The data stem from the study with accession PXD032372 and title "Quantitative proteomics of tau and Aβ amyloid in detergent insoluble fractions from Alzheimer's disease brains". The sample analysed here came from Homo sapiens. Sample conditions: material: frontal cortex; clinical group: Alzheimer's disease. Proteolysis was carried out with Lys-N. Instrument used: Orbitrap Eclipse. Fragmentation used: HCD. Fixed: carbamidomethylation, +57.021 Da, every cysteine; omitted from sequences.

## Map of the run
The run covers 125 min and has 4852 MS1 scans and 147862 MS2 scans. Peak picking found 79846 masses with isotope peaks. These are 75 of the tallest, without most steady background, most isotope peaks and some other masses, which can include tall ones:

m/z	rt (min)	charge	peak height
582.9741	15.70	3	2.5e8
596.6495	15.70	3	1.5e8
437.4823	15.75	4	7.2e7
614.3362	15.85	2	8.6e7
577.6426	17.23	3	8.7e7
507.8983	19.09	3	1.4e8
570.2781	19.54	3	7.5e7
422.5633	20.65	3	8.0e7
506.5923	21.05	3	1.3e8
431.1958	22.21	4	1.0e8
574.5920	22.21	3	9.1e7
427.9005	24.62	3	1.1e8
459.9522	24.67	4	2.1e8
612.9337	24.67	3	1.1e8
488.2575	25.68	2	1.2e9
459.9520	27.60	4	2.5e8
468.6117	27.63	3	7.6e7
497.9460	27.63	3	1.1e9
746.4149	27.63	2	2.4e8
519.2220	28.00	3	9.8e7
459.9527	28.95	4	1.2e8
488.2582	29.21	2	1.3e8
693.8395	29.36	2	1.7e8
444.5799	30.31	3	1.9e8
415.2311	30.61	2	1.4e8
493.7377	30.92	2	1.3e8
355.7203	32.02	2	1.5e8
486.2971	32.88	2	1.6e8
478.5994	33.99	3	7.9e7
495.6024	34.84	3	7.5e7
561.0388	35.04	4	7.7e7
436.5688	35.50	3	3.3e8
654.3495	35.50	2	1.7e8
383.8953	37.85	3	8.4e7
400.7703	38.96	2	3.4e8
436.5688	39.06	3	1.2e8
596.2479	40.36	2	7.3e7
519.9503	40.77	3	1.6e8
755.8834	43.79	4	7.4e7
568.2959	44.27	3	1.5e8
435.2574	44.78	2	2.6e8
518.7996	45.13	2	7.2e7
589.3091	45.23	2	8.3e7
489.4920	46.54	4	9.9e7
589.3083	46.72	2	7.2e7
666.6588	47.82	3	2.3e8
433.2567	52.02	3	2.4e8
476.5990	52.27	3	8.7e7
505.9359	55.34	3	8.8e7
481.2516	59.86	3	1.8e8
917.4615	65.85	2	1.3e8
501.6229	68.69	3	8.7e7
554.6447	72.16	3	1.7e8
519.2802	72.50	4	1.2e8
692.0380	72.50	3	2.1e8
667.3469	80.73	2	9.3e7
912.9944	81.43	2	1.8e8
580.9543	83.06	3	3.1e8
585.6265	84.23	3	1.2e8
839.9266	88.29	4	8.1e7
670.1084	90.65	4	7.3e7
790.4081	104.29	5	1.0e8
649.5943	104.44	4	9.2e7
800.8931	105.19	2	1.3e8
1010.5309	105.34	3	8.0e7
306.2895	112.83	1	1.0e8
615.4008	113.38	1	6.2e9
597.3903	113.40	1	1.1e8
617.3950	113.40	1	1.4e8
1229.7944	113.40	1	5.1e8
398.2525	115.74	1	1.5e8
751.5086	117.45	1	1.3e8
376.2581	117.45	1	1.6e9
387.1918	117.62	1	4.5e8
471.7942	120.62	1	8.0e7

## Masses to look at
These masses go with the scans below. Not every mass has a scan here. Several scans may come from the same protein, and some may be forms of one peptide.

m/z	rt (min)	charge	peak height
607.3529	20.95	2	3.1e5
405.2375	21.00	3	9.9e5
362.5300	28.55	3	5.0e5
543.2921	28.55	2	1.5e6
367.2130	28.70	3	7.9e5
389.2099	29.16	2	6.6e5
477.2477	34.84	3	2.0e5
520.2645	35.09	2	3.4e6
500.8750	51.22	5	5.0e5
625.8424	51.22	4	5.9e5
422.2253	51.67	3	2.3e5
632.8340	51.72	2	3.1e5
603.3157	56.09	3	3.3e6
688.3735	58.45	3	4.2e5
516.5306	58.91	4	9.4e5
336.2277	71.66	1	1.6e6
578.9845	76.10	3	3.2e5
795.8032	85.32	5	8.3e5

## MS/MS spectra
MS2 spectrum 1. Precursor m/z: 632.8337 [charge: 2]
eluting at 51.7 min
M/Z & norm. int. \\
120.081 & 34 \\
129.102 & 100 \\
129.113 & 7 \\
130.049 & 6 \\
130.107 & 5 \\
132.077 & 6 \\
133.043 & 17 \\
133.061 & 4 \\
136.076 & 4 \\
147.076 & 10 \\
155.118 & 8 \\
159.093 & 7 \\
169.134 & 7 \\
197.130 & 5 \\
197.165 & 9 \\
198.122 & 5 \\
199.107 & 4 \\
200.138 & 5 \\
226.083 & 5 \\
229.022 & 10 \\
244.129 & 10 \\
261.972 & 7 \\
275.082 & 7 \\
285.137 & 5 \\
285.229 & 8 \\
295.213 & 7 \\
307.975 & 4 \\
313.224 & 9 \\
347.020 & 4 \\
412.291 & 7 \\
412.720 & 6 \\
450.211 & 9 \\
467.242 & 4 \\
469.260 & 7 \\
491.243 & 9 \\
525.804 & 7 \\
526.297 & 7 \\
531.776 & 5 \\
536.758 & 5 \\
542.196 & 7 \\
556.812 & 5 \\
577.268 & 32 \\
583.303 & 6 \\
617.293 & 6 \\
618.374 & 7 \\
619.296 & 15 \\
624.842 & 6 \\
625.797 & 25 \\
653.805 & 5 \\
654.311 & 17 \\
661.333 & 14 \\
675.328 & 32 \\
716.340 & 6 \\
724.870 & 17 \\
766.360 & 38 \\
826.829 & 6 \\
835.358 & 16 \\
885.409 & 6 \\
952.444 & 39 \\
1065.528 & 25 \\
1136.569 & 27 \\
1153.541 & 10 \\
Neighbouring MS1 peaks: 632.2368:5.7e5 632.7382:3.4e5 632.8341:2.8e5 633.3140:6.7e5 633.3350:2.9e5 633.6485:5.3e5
Fragment annotation:
m/z 952.444: y7
m/z 766.360: y6
m/z 120.081: immonium F
m/z 1136.569: y9
m/z 1065.528: y8
m/z 133.043: immonium C(cam)
m/z 619.296: y5
m/z 491.243: y4
m/z 313.224: b3
m/z 285.229: a3
m/z 159.093: immonium W
m/z 295.213: b3-18
m/z 129.113: immonium R
m/z 200.138: b2
Proposed sequence: KALWFQGRCV
Chance of being right: 99%
Source protein: Matrin-3 (MATR3, P43243)

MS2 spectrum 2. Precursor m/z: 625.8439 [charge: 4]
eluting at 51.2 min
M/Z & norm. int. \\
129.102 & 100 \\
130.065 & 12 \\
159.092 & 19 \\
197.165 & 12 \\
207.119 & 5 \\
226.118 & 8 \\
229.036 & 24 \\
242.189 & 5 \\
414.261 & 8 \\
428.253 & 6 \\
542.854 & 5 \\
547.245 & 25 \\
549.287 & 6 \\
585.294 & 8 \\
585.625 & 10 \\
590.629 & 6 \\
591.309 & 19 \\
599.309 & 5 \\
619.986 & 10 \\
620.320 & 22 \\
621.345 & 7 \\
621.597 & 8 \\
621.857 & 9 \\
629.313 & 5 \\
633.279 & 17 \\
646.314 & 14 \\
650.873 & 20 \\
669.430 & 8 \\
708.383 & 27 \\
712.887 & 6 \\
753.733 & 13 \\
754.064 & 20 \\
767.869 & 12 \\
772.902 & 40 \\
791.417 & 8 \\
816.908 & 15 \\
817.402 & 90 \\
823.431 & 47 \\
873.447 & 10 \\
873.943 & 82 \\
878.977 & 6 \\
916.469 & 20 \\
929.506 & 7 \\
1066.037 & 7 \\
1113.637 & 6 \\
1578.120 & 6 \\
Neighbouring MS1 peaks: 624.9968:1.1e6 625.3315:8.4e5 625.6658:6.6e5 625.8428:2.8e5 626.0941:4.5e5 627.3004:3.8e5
Fragment annotation:
m/z 823.431: y15^2+
m/z 772.902: y14^2+
m/z 708.383: b12^2+
m/z 547.245: y5
m/z 650.873: y12^2+
m/z 916.469: y16^2+
m/z 754.064: y20^3+ 13C
m/z 159.092: immonium W
m/z 646.314: y6
m/z 753.733: y20^3+
m/z 791.417: y21^3+
m/z 621.597: parent-17^4+
m/z 669.430: b6
m/z 1066.037: y19^2+
m/z 621.345: parent-18^4+
m/z 929.506: y9
m/z 428.253: b7^2+
m/z 549.287: y15^3+
m/z 242.189: b2
Proposed sequence: KIKDIAWTEDSKRIAVVGEGRE
Chance of being right: 99%
Source protein: WD repeat-containing protein 1 (WDR1, O75083)

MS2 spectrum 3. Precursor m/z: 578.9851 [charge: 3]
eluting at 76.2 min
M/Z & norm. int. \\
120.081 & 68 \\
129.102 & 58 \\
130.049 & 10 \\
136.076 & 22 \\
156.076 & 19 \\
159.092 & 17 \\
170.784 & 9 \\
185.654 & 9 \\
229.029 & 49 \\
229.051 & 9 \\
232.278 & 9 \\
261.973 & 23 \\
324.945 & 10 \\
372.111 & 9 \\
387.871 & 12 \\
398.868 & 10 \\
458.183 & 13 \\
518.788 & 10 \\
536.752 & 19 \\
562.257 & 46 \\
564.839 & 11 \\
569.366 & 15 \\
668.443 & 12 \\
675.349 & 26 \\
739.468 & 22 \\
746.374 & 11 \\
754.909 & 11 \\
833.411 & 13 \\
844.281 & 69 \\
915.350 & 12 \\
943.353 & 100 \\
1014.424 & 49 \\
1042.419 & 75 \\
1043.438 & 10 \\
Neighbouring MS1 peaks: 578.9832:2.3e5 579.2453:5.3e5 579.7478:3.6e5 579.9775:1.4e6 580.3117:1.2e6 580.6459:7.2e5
Fragment annotation:
m/z 562.257: y5
m/z 675.349: y6
m/z 739.468: b7
m/z 136.076: immonium Y
m/z 569.366: b5
m/z 833.411: y8
m/z 668.443: b6
m/z 746.374: y7
Proposed sequence: KDIVLVAYSALGSQRD
Chance of being right: 90%
Source protein: Aldo-keto reductase family 1 member C3 (AKR1C3, P42330) (or a close relative)

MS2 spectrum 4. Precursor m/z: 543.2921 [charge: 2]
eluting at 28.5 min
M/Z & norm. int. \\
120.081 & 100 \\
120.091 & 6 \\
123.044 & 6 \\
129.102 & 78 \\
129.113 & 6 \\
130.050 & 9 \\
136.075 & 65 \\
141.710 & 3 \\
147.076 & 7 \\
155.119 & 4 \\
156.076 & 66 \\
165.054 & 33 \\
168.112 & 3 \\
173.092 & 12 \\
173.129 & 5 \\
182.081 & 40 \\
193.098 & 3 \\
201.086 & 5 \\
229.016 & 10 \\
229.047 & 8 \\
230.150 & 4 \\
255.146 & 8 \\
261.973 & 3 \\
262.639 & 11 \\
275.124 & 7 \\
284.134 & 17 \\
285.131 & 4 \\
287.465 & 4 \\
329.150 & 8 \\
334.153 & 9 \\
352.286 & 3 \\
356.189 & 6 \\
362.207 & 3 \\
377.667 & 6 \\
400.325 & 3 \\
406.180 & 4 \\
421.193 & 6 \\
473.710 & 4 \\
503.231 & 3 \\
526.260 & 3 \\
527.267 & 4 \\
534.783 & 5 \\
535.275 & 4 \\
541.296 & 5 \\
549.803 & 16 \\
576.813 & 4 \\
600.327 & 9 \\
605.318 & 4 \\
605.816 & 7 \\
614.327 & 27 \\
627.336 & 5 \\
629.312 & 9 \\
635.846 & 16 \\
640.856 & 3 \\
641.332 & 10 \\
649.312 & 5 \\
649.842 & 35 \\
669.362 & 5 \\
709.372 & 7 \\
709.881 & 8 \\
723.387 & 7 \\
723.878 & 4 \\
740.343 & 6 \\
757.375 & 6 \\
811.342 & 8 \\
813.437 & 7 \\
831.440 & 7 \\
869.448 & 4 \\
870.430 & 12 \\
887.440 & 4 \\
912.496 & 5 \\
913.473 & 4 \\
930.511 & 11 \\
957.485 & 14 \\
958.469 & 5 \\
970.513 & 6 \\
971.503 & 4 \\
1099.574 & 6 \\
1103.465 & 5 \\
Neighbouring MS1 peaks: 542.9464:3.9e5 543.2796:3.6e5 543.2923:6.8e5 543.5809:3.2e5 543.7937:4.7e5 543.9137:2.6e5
Fragment annotation:
m/z 156.076: y1
m/z 957.485: y8
m/z 930.511: b8
m/z 629.312: y5
m/z 255.146: y2
m/z 831.440: b7
m/z 813.437: b7-18
m/z 740.343: y6-17
m/z 757.375: y6
m/z 356.189: y3
m/z 912.496: b8-18
m/z 534.783: parent-17^2+
m/z 913.473: b8-17
Proposed sequence: KSIQCLTVH
Chance of being right: 99%
Source protein: WD repeat-containing protein 1 (WDR1, O75083)

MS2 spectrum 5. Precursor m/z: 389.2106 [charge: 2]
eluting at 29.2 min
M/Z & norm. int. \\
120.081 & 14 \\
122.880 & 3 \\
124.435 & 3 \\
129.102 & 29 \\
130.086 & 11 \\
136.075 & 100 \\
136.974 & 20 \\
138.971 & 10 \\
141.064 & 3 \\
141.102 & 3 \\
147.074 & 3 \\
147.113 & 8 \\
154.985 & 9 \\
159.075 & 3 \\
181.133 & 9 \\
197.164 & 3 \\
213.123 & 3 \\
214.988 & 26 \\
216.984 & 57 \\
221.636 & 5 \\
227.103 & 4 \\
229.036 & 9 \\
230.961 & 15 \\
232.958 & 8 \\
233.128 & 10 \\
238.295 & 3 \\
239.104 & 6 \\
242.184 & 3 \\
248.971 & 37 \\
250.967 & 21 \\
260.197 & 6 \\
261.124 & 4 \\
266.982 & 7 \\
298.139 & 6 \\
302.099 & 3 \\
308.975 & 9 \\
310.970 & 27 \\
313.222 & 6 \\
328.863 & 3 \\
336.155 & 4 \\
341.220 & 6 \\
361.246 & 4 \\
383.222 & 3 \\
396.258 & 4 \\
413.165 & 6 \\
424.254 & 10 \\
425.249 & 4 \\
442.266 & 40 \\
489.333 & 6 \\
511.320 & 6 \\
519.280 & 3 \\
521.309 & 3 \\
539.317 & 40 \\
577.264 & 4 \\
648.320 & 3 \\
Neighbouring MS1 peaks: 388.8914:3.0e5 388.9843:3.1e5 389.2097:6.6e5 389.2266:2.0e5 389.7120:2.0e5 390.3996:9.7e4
Fragment annotation:
m/z 136.075: immonium Y
m/z 442.266: b4
m/z 539.317: b5
m/z 424.254: b4-18
m/z 298.139: int. AEP
m/z 313.222: b3
m/z 239.104: y2
m/z 511.320: a5
m/z 221.636: b4^2+
m/z 336.155: y3
m/z 213.123: b4-17^2+
m/z 521.309: b5-18
m/z 242.184: b2
Proposed sequence: KLAEPYG
Chance of being right: 90%
Source protein: Matrin-3 (MATR3, P43243)

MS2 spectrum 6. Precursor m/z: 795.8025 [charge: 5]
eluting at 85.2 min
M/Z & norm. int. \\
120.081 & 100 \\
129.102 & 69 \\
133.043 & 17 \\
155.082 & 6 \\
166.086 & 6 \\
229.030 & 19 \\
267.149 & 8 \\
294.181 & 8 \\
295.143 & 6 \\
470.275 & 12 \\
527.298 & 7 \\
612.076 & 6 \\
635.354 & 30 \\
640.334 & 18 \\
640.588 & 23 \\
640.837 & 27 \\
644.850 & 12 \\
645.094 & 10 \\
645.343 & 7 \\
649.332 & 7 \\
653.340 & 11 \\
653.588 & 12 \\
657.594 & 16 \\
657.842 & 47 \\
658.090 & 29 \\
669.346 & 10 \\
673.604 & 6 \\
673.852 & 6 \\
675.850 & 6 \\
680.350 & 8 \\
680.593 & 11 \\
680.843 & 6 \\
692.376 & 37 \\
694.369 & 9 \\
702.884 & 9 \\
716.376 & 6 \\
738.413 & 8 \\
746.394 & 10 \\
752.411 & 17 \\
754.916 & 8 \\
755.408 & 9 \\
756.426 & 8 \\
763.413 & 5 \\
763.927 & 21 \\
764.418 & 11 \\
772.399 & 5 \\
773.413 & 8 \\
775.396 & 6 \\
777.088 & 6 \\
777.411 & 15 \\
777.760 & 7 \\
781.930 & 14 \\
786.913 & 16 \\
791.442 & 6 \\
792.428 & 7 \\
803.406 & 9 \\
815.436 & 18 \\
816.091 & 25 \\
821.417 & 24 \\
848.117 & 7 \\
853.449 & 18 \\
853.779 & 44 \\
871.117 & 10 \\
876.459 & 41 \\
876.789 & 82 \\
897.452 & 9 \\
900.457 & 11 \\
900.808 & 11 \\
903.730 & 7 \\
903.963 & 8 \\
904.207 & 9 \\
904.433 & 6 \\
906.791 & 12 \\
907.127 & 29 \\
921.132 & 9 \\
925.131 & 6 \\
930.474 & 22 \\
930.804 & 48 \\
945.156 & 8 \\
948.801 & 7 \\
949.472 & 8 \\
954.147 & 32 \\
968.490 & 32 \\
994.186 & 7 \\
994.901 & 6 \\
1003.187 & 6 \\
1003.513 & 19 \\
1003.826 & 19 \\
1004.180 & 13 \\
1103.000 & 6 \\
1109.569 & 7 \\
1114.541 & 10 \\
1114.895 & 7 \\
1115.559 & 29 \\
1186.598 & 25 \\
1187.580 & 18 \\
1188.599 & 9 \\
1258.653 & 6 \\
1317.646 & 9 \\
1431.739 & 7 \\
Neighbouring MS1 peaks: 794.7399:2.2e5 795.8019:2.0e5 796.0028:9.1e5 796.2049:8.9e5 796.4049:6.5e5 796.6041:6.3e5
Fragment annotation:
m/z 120.081: immonium F
m/z 930.804: b25^3+ 13C
m/z 853.779: b23^3+ 13C
m/z 692.376: y6
m/z 968.490: y8
m/z 954.147: b26^3+
m/z 635.354: y5
m/z 1115.559: y9
m/z 907.127: b24^3+ 13C
m/z 1186.598: y10
m/z 821.417: y7
m/z 930.474: b25^3+
m/z 1003.513: b27^3+ 13C
m/z 815.436: b22^3+
m/z 853.449: b23^3+
m/z 133.043: immonium C(cam)
m/z 470.275: int. PPFK
m/z 906.791: b24^3+
m/z 803.406: y7-18
m/z 756.426: b7
m/z 738.413: b7-18
m/z 294.181: y2
m/z 777.088: b21^3+
m/z 1003.187: b27^3+
m/z 166.086: y1
Proposed sequence: KVINSVDIKQSRPYRLATGSDDNCAAFFEGPPFKF
Chance of being right: 90%
Source protein: WD repeat-containing protein 1 (WDR1, O75083)

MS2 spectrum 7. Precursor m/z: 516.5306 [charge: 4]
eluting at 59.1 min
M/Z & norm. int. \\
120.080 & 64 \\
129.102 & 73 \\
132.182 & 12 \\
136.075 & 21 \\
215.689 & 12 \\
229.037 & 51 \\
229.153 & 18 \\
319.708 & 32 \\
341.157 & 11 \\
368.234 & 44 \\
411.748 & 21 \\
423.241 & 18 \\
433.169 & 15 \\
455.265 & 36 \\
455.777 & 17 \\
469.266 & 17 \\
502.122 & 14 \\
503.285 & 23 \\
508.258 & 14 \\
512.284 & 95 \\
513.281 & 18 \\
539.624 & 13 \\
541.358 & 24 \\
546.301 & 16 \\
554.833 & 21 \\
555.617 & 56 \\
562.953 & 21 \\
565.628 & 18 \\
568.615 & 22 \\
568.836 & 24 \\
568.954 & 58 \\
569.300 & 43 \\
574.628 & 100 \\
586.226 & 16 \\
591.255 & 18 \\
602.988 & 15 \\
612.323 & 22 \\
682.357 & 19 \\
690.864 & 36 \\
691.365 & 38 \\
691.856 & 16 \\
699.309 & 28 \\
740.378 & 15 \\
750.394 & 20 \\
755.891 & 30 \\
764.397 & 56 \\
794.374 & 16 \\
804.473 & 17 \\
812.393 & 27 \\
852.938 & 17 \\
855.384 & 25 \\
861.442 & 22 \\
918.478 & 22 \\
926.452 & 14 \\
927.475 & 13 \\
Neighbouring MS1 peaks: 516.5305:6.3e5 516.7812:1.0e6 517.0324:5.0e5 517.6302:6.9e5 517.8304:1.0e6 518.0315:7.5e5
Fragment annotation:
m/z 574.628: b16^3+
m/z 512.284: b10^2+
m/z 129.102: b2^2+
m/z 120.080: immonium F
m/z 555.617: b15^3+
m/z 764.397: b14^2+
m/z 368.234: b7^2+
m/z 691.365: b13^2+ 13C
m/z 455.265: b9^2+
m/z 690.864: b13^2+
m/z 319.708: b6^2+
m/z 755.891: b14-17^2+
m/z 541.358: b5
m/z 568.836: b11^2+
m/z 503.285: b10-18^2+
m/z 612.323: b17^3+
m/z 861.442: b16^2+
m/z 411.748: b8^2+
m/z 682.357: b13-17^2+
m/z 229.153: y2
m/z 804.473: b8-18
m/z 852.938: b16-17^2+
Proposed sequence: KKRGAPPSSNIEDFHGLLP
Chance of being right: 99%
Source protein: Matrin-3 (MATR3, P43243)

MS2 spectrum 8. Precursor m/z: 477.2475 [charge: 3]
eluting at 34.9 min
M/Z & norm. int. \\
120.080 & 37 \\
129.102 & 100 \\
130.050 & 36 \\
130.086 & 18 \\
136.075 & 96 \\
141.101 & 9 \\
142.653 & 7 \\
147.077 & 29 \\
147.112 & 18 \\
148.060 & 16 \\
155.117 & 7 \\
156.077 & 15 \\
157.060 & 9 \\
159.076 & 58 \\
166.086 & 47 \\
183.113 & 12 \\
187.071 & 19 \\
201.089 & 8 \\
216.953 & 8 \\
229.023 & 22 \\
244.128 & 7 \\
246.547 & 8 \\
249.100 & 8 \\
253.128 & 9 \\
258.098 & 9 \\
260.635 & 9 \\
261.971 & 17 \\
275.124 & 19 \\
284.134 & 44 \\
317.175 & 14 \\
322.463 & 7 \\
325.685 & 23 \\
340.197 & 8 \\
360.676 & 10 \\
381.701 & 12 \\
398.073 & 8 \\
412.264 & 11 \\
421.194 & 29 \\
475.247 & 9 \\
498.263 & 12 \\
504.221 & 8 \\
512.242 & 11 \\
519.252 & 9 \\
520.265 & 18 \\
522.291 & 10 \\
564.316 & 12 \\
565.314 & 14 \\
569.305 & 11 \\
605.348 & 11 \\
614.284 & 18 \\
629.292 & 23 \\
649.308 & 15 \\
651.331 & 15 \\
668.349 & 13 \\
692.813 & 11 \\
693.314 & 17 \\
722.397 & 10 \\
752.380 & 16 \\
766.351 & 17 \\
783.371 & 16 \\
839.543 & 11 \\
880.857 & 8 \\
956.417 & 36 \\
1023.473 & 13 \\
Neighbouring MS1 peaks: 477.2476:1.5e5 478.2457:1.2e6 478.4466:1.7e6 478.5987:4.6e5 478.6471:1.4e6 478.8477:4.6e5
Fragment annotation:
m/z 129.102: y1-18
m/z 136.075: immonium Y
m/z 120.080: immonium F
m/z 147.112: y1
m/z 130.086: y1-17
m/z 752.380: y6
m/z 651.331: y5
m/z 1023.473: b8
m/z 498.263: b4-17
m/z 512.242: b8^2+
m/z 522.291: y4
Proposed sequence: KRETYTEDFIK
Chance of being right: 99%
Source protein: Small ribosomal subunit protein uS9m (MRPS9, P82933)

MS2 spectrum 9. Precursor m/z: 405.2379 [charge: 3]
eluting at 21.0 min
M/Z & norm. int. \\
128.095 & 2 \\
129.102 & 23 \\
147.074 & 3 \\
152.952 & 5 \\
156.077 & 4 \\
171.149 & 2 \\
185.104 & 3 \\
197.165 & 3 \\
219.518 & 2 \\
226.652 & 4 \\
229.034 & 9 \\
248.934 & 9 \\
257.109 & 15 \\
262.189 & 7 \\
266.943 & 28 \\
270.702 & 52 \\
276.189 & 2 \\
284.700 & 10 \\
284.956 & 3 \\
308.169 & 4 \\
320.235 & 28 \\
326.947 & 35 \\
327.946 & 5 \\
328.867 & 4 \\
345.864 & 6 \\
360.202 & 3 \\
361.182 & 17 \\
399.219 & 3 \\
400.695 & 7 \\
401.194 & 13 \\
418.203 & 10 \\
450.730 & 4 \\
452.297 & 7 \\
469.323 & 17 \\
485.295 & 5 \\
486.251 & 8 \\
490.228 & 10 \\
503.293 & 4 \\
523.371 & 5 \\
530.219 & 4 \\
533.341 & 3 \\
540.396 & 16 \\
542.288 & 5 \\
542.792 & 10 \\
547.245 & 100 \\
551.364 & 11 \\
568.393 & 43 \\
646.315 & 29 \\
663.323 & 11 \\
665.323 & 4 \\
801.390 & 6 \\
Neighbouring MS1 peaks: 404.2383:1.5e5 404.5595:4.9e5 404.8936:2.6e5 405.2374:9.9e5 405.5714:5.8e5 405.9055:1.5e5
Fragment annotation:
m/z 547.245: y5
m/z 568.393: b5
m/z 646.315: y6
m/z 361.182: y3
m/z 469.323: b4
m/z 540.396: a5
m/z 551.364: b5-17
m/z 490.228: y4
m/z 284.700: b5^2+
m/z 452.297: b4-17
m/z 226.652: b4-17^2+
m/z 530.219: y5-17
m/z 276.189: b5-17^2+
Proposed sequence: KRIAVVGEGRE
Chance of being right: 99%
Source protein: WD repeat-containing protein 1 (WDR1, O75083)

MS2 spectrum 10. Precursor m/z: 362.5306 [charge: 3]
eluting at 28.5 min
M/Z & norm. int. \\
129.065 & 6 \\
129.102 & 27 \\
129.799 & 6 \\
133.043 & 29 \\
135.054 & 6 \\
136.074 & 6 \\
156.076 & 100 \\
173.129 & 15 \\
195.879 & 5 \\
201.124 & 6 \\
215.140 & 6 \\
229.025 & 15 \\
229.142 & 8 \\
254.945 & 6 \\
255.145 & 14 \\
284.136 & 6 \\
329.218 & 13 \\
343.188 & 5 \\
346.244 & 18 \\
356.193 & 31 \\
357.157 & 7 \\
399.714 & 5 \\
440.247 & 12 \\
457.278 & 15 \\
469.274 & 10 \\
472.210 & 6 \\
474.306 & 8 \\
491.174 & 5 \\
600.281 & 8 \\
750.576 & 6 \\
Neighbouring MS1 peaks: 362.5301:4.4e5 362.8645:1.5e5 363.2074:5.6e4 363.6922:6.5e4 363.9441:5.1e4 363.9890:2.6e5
The same neutral mass as scan 4, at another charge and at about the same time. Recurring here: scan 4's y1, y2 and y3.
Fragment annotation:
m/z 156.076: y1
m/z 356.193: y3
m/z 133.043: immonium C(cam)
m/z 457.278: b4
m/z 173.129: int. SI-28
m/z 255.145: y2
m/z 329.218: b3
m/z 440.247: b4-17
m/z 469.274: y4
m/z 600.281: b5-17
m/z 229.142: b4^2+
m/z 201.124: int. SI
m/z 215.140: int. LT
Proposed sequence: KSIQCLTVH
Chance of being right: 99%
Source protein: WD repeat-containing protein 1 (WDR1, O75083)

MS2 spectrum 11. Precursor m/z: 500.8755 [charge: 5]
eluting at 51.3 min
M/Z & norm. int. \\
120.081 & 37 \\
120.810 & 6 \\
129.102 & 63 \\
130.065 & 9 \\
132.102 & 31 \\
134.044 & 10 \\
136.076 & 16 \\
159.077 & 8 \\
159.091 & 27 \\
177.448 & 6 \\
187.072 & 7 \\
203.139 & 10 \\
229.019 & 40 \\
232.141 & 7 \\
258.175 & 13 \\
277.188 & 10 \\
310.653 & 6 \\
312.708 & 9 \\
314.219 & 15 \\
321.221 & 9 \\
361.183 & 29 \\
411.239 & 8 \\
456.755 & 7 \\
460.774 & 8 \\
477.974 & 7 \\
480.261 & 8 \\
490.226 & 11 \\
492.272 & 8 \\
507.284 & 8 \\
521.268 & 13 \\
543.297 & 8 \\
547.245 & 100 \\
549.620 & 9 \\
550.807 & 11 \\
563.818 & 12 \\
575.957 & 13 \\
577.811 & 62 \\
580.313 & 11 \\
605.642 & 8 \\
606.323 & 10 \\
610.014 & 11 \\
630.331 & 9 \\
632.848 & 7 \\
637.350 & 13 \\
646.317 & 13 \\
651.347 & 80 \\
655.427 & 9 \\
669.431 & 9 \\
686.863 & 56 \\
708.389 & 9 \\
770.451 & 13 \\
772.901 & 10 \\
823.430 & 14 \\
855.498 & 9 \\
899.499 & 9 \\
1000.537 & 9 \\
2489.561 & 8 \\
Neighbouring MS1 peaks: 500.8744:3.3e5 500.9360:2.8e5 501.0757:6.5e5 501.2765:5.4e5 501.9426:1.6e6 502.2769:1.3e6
Same neutral mass as scan 2, at another charge and at about the same time. Shared peaks include that scan's b6, b12^2+, y5, y6, y14^2+ and y15^2+.
Fragment annotation:
m/z 547.245: y5
m/z 361.183: y3
m/z 159.091: immonium W
m/z 823.430: y15^2+
m/z 646.317: y6
m/z 490.226: y4
m/z 772.901: y14^2+
m/z 855.498: b7
m/z 708.389: b12^2+
m/z 669.431: b6
m/z 543.297: b9^2+
Proposed sequence: KIKDIAWTEDSKRIAVVGEGRE
Chance of being right: 90%
Source protein: WD repeat-containing protein 1 (WDR1, O75083)

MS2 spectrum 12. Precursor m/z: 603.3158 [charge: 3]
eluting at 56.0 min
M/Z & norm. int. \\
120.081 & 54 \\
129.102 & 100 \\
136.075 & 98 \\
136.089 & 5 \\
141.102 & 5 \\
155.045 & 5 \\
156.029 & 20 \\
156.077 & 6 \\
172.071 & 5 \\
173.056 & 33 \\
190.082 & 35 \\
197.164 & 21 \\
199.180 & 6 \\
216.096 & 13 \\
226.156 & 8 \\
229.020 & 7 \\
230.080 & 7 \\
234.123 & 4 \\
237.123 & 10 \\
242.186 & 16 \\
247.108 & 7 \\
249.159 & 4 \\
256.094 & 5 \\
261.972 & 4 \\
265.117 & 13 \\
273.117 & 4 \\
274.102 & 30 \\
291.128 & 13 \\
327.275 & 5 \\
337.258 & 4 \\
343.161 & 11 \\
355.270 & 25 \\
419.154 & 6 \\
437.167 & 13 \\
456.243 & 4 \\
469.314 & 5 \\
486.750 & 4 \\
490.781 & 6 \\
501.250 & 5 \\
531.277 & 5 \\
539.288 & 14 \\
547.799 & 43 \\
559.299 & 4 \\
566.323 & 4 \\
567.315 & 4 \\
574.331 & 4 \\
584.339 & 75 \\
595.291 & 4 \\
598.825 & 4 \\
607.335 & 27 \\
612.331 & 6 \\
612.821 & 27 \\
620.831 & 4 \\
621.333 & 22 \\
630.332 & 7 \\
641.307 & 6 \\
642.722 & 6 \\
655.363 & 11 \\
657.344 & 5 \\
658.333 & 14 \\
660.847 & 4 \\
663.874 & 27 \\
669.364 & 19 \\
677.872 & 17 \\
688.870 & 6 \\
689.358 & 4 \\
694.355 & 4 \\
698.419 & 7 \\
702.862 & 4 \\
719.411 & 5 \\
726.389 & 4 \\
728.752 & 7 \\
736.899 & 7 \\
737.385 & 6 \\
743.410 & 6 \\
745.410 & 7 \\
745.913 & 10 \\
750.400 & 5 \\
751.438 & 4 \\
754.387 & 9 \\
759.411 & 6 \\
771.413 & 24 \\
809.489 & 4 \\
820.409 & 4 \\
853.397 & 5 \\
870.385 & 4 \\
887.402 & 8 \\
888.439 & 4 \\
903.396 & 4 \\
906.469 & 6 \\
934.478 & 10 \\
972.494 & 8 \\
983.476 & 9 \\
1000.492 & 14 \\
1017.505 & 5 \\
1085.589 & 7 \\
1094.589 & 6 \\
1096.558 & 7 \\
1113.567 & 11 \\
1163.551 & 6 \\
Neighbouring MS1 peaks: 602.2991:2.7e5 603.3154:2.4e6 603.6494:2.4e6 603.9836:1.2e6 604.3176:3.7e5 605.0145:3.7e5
Fragment annotation:
m/z 136.075: immonium Y
m/z 584.339: b6
m/z 120.081: immonium F
m/z 547.799: b11^2+
m/z 190.082: y2
m/z 173.056: y2-17
m/z 274.102: y3-17
m/z 612.821: b12-17^2+
m/z 355.270: b3
m/z 621.333: b12^2+
m/z 669.364: b13-17^2+
m/z 677.872: b13^2+
m/z 242.186: b2
m/z 539.288: b11-17^2+
m/z 658.333: int. PKGNNF
m/z 216.096: int. TN
m/z 265.117: int. YT
m/z 291.128: y3
m/z 437.167: y4-17
m/z 343.161: int. IGGD
m/z 237.123: int. YT-28
m/z 226.156: b5-18^2+
m/z 247.108: int. YT-18
m/z 490.781: b10^2+
m/z 612.331: b12-18^2+
m/z 759.411: b14^2+
m/z 1094.589: b11
m/z 327.275: a3
m/z 750.400: b14-18^2+
m/z 172.071: y2-18
m/z 469.314: b5
m/z 809.489: b8
m/z 273.117: y3-18
m/z 337.258: b3-18
m/z 566.323: b6-18
m/z 567.315: b6-17
Proposed sequence: KIIGGDPKGNNFLYTNG
Chance of being right: 99%
Source protein: WD repeat-containing protein 1 (WDR1, O75083)

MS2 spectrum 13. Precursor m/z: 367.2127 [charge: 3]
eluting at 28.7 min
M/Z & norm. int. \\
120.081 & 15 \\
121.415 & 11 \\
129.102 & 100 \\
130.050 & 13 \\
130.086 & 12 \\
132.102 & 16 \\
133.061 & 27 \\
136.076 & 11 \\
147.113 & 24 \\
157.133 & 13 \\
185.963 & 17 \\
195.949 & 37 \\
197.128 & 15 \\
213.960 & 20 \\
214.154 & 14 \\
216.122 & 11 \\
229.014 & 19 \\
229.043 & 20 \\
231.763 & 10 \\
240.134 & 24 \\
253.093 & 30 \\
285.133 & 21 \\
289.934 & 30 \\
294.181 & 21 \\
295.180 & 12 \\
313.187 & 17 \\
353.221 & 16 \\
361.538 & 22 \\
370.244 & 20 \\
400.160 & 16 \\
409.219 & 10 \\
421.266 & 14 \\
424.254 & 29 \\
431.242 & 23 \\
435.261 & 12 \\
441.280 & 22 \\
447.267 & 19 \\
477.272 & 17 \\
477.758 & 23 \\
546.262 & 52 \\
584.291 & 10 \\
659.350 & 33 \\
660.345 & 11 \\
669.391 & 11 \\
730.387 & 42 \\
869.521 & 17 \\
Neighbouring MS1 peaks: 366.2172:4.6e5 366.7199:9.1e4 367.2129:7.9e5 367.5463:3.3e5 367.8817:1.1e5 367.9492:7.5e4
Fragment annotation:
m/z 129.102: y1-18
m/z 546.262: y4
m/z 730.387: y6
m/z 659.350: y5
m/z 253.093: int. DH
m/z 424.254: b4-17
m/z 240.134: b2-17
m/z 147.113: y1
m/z 431.242: y3
m/z 477.758: y8-17^2+
m/z 441.280: b4
m/z 361.538: parent-17^3+
m/z 285.133: int. HF
m/z 294.181: y2
m/z 370.244: b3
m/z 313.187: int. QLA
m/z 353.221: b3-17
m/z 400.160: int. DHF
m/z 120.081: b2-18^2+
m/z 130.086: y1-17
m/z 669.391: b6
m/z 216.122: y3^2+
Proposed sequence: KQLALDHFK
Chance of being right: 99%
Source protein: Atlastin-3 (ATL3, Q6DD88)

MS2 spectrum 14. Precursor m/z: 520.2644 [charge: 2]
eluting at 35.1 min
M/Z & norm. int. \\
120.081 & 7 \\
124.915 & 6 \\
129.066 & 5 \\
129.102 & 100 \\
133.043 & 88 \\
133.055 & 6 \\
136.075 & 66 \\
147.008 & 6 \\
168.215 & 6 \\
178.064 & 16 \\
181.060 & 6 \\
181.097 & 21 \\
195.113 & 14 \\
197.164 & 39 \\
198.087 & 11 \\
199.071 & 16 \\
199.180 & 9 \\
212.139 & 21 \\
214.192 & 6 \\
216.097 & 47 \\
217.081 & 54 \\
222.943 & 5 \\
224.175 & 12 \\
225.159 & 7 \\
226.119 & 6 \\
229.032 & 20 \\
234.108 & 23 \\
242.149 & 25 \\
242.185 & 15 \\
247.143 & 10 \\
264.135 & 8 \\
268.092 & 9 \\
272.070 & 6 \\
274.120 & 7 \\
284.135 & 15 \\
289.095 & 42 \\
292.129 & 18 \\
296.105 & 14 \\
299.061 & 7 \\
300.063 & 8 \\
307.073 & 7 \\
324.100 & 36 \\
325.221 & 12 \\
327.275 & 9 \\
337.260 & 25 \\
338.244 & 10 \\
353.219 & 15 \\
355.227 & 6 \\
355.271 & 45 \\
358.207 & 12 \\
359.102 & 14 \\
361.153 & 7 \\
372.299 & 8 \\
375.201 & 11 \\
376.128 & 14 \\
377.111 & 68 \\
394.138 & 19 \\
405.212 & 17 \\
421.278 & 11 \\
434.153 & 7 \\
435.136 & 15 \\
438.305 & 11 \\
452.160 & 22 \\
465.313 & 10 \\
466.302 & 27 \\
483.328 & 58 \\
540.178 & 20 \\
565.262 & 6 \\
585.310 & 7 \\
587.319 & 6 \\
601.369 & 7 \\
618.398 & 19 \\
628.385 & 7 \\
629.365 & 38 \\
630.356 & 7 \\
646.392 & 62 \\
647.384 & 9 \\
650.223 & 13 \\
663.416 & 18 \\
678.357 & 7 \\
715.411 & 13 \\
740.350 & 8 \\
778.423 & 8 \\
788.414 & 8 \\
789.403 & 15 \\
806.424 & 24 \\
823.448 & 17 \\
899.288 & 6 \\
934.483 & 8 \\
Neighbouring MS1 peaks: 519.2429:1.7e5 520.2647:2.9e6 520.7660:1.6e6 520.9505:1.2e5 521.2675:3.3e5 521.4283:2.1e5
Fragment annotation:
m/z 133.043: immonium C(cam)
m/z 377.111: y3-17
m/z 136.075: immonium Y
m/z 646.392: b5
m/z 483.328: b4
m/z 217.081: y2-17
m/z 216.097: y2-18
m/z 355.271: b3
m/z 289.095: int. CQ
m/z 629.365: b5-17
m/z 324.100: int. YC
m/z 466.302: b4-17
m/z 337.260: b3-18
m/z 242.149: int. IQ
m/z 806.424: b6
m/z 234.108: y2
m/z 452.160: int. QYC
m/z 540.178: y4-17
m/z 618.398: a5
m/z 394.138: y3
m/z 292.129: int. QY
m/z 405.212: int. IQY
m/z 242.185: b2
m/z 789.403: b6-17
m/z 296.105: int. YC-28
m/z 376.128: y3-18
m/z 224.175: b2-18
m/z 338.244: b3-17
m/z 465.313: b4-18
m/z 327.275: a3
m/z 778.423: a6
m/z 264.135: int. QY-28
m/z 788.414: b6-18
m/z 934.483: b7
m/z 628.385: b5-18
m/z 225.159: b2-17
m/z 214.192: a2
Proposed sequence: KLIQYCQS
Chance of being right: 99%
Source protein: Aldo-keto reductase family 1 member B1 (AKR1B1, P15121)

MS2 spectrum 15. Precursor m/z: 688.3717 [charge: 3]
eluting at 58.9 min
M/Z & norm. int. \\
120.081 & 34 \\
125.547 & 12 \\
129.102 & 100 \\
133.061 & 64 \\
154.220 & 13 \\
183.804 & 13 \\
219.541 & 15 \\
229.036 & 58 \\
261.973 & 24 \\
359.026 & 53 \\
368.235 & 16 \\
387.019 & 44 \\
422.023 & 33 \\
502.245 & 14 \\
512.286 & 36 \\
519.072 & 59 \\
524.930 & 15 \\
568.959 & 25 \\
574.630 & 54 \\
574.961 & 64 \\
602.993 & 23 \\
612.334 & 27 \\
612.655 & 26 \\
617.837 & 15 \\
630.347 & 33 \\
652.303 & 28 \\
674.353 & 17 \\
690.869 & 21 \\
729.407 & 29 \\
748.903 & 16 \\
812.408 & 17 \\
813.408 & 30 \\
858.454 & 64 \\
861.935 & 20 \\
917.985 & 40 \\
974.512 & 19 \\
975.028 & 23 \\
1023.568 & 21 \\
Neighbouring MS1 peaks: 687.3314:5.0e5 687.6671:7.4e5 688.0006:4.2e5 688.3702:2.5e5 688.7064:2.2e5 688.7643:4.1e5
The same neutral mass as scan 7, at another charge and at about the same time. The peaks in common include scan 7's b2^2+, b7^2+, b10^2+ and b13^2+.
Fragment annotation:
m/z 129.102: b2^2+
m/z 917.985: b17^2+
m/z 512.286: b10^2+
m/z 120.081: immonium F
m/z 1023.568: b10
m/z 690.869: b13^2+
m/z 974.512: b18^2+
m/z 368.235: b7^2+
Proposed sequence: KKRGAPPSSNIEDFHGLLP
Chance of being right: 90%
Source protein: Matrin-3 (MATR3, P43243)

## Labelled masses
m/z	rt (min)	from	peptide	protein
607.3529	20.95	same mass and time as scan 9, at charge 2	KRIAVVGEGRE	WDR1
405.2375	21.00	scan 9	KRIAVVGEGRE	WDR1
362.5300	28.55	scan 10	KSIQCLTVH	WDR1
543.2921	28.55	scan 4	KSIQCLTVH	WDR1
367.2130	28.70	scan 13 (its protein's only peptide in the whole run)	KQLALDHFK	ATL3 (rests on one peptide)
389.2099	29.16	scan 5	KLAEPYG	MATR3
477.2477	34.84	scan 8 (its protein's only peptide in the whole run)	KRETYTEDFIK	MRPS9 (rests on one peptide)
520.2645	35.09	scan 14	KLIQYCQS	AKR1B1
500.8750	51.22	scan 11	KIKDIAWTEDSKRIAVVGEGRE	WDR1
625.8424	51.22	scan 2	KIKDIAWTEDSKRIAVVGEGRE	WDR1
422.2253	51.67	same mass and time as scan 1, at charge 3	KALWFQGRCV	MATR3
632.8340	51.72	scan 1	KALWFQGRCV	MATR3
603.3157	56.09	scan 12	KIIGGDPKGNNFLYTNG	WDR1
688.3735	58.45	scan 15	KKRGAPPSSNIEDFHGLLP	MATR3
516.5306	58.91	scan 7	KKRGAPPSSNIEDFHGLLP	MATR3
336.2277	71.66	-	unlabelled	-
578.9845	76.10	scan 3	KDIVLVAYSALGSQRD	AKR1C3 (or a close relative)
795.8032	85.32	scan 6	KVINSVDIKQSRPYRLATGSDDNCAAFFEGPPFKF	WDR1

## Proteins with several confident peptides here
- Scans 1, 5, 7 and 15: 3 peptides of Matrin-3 (MATR3, P43243). These scans cover residues 268-286, 515-521 and 555-564 of its 847 residues.
- Scans 2, 4, 6, 9, 10, 11 and 12: 5 peptides of WD repeat-containing protein 1 (WDR1, O75083). These scans cover residues 21-37, 104-125, 147-181 and 321-329 of its 606 residues.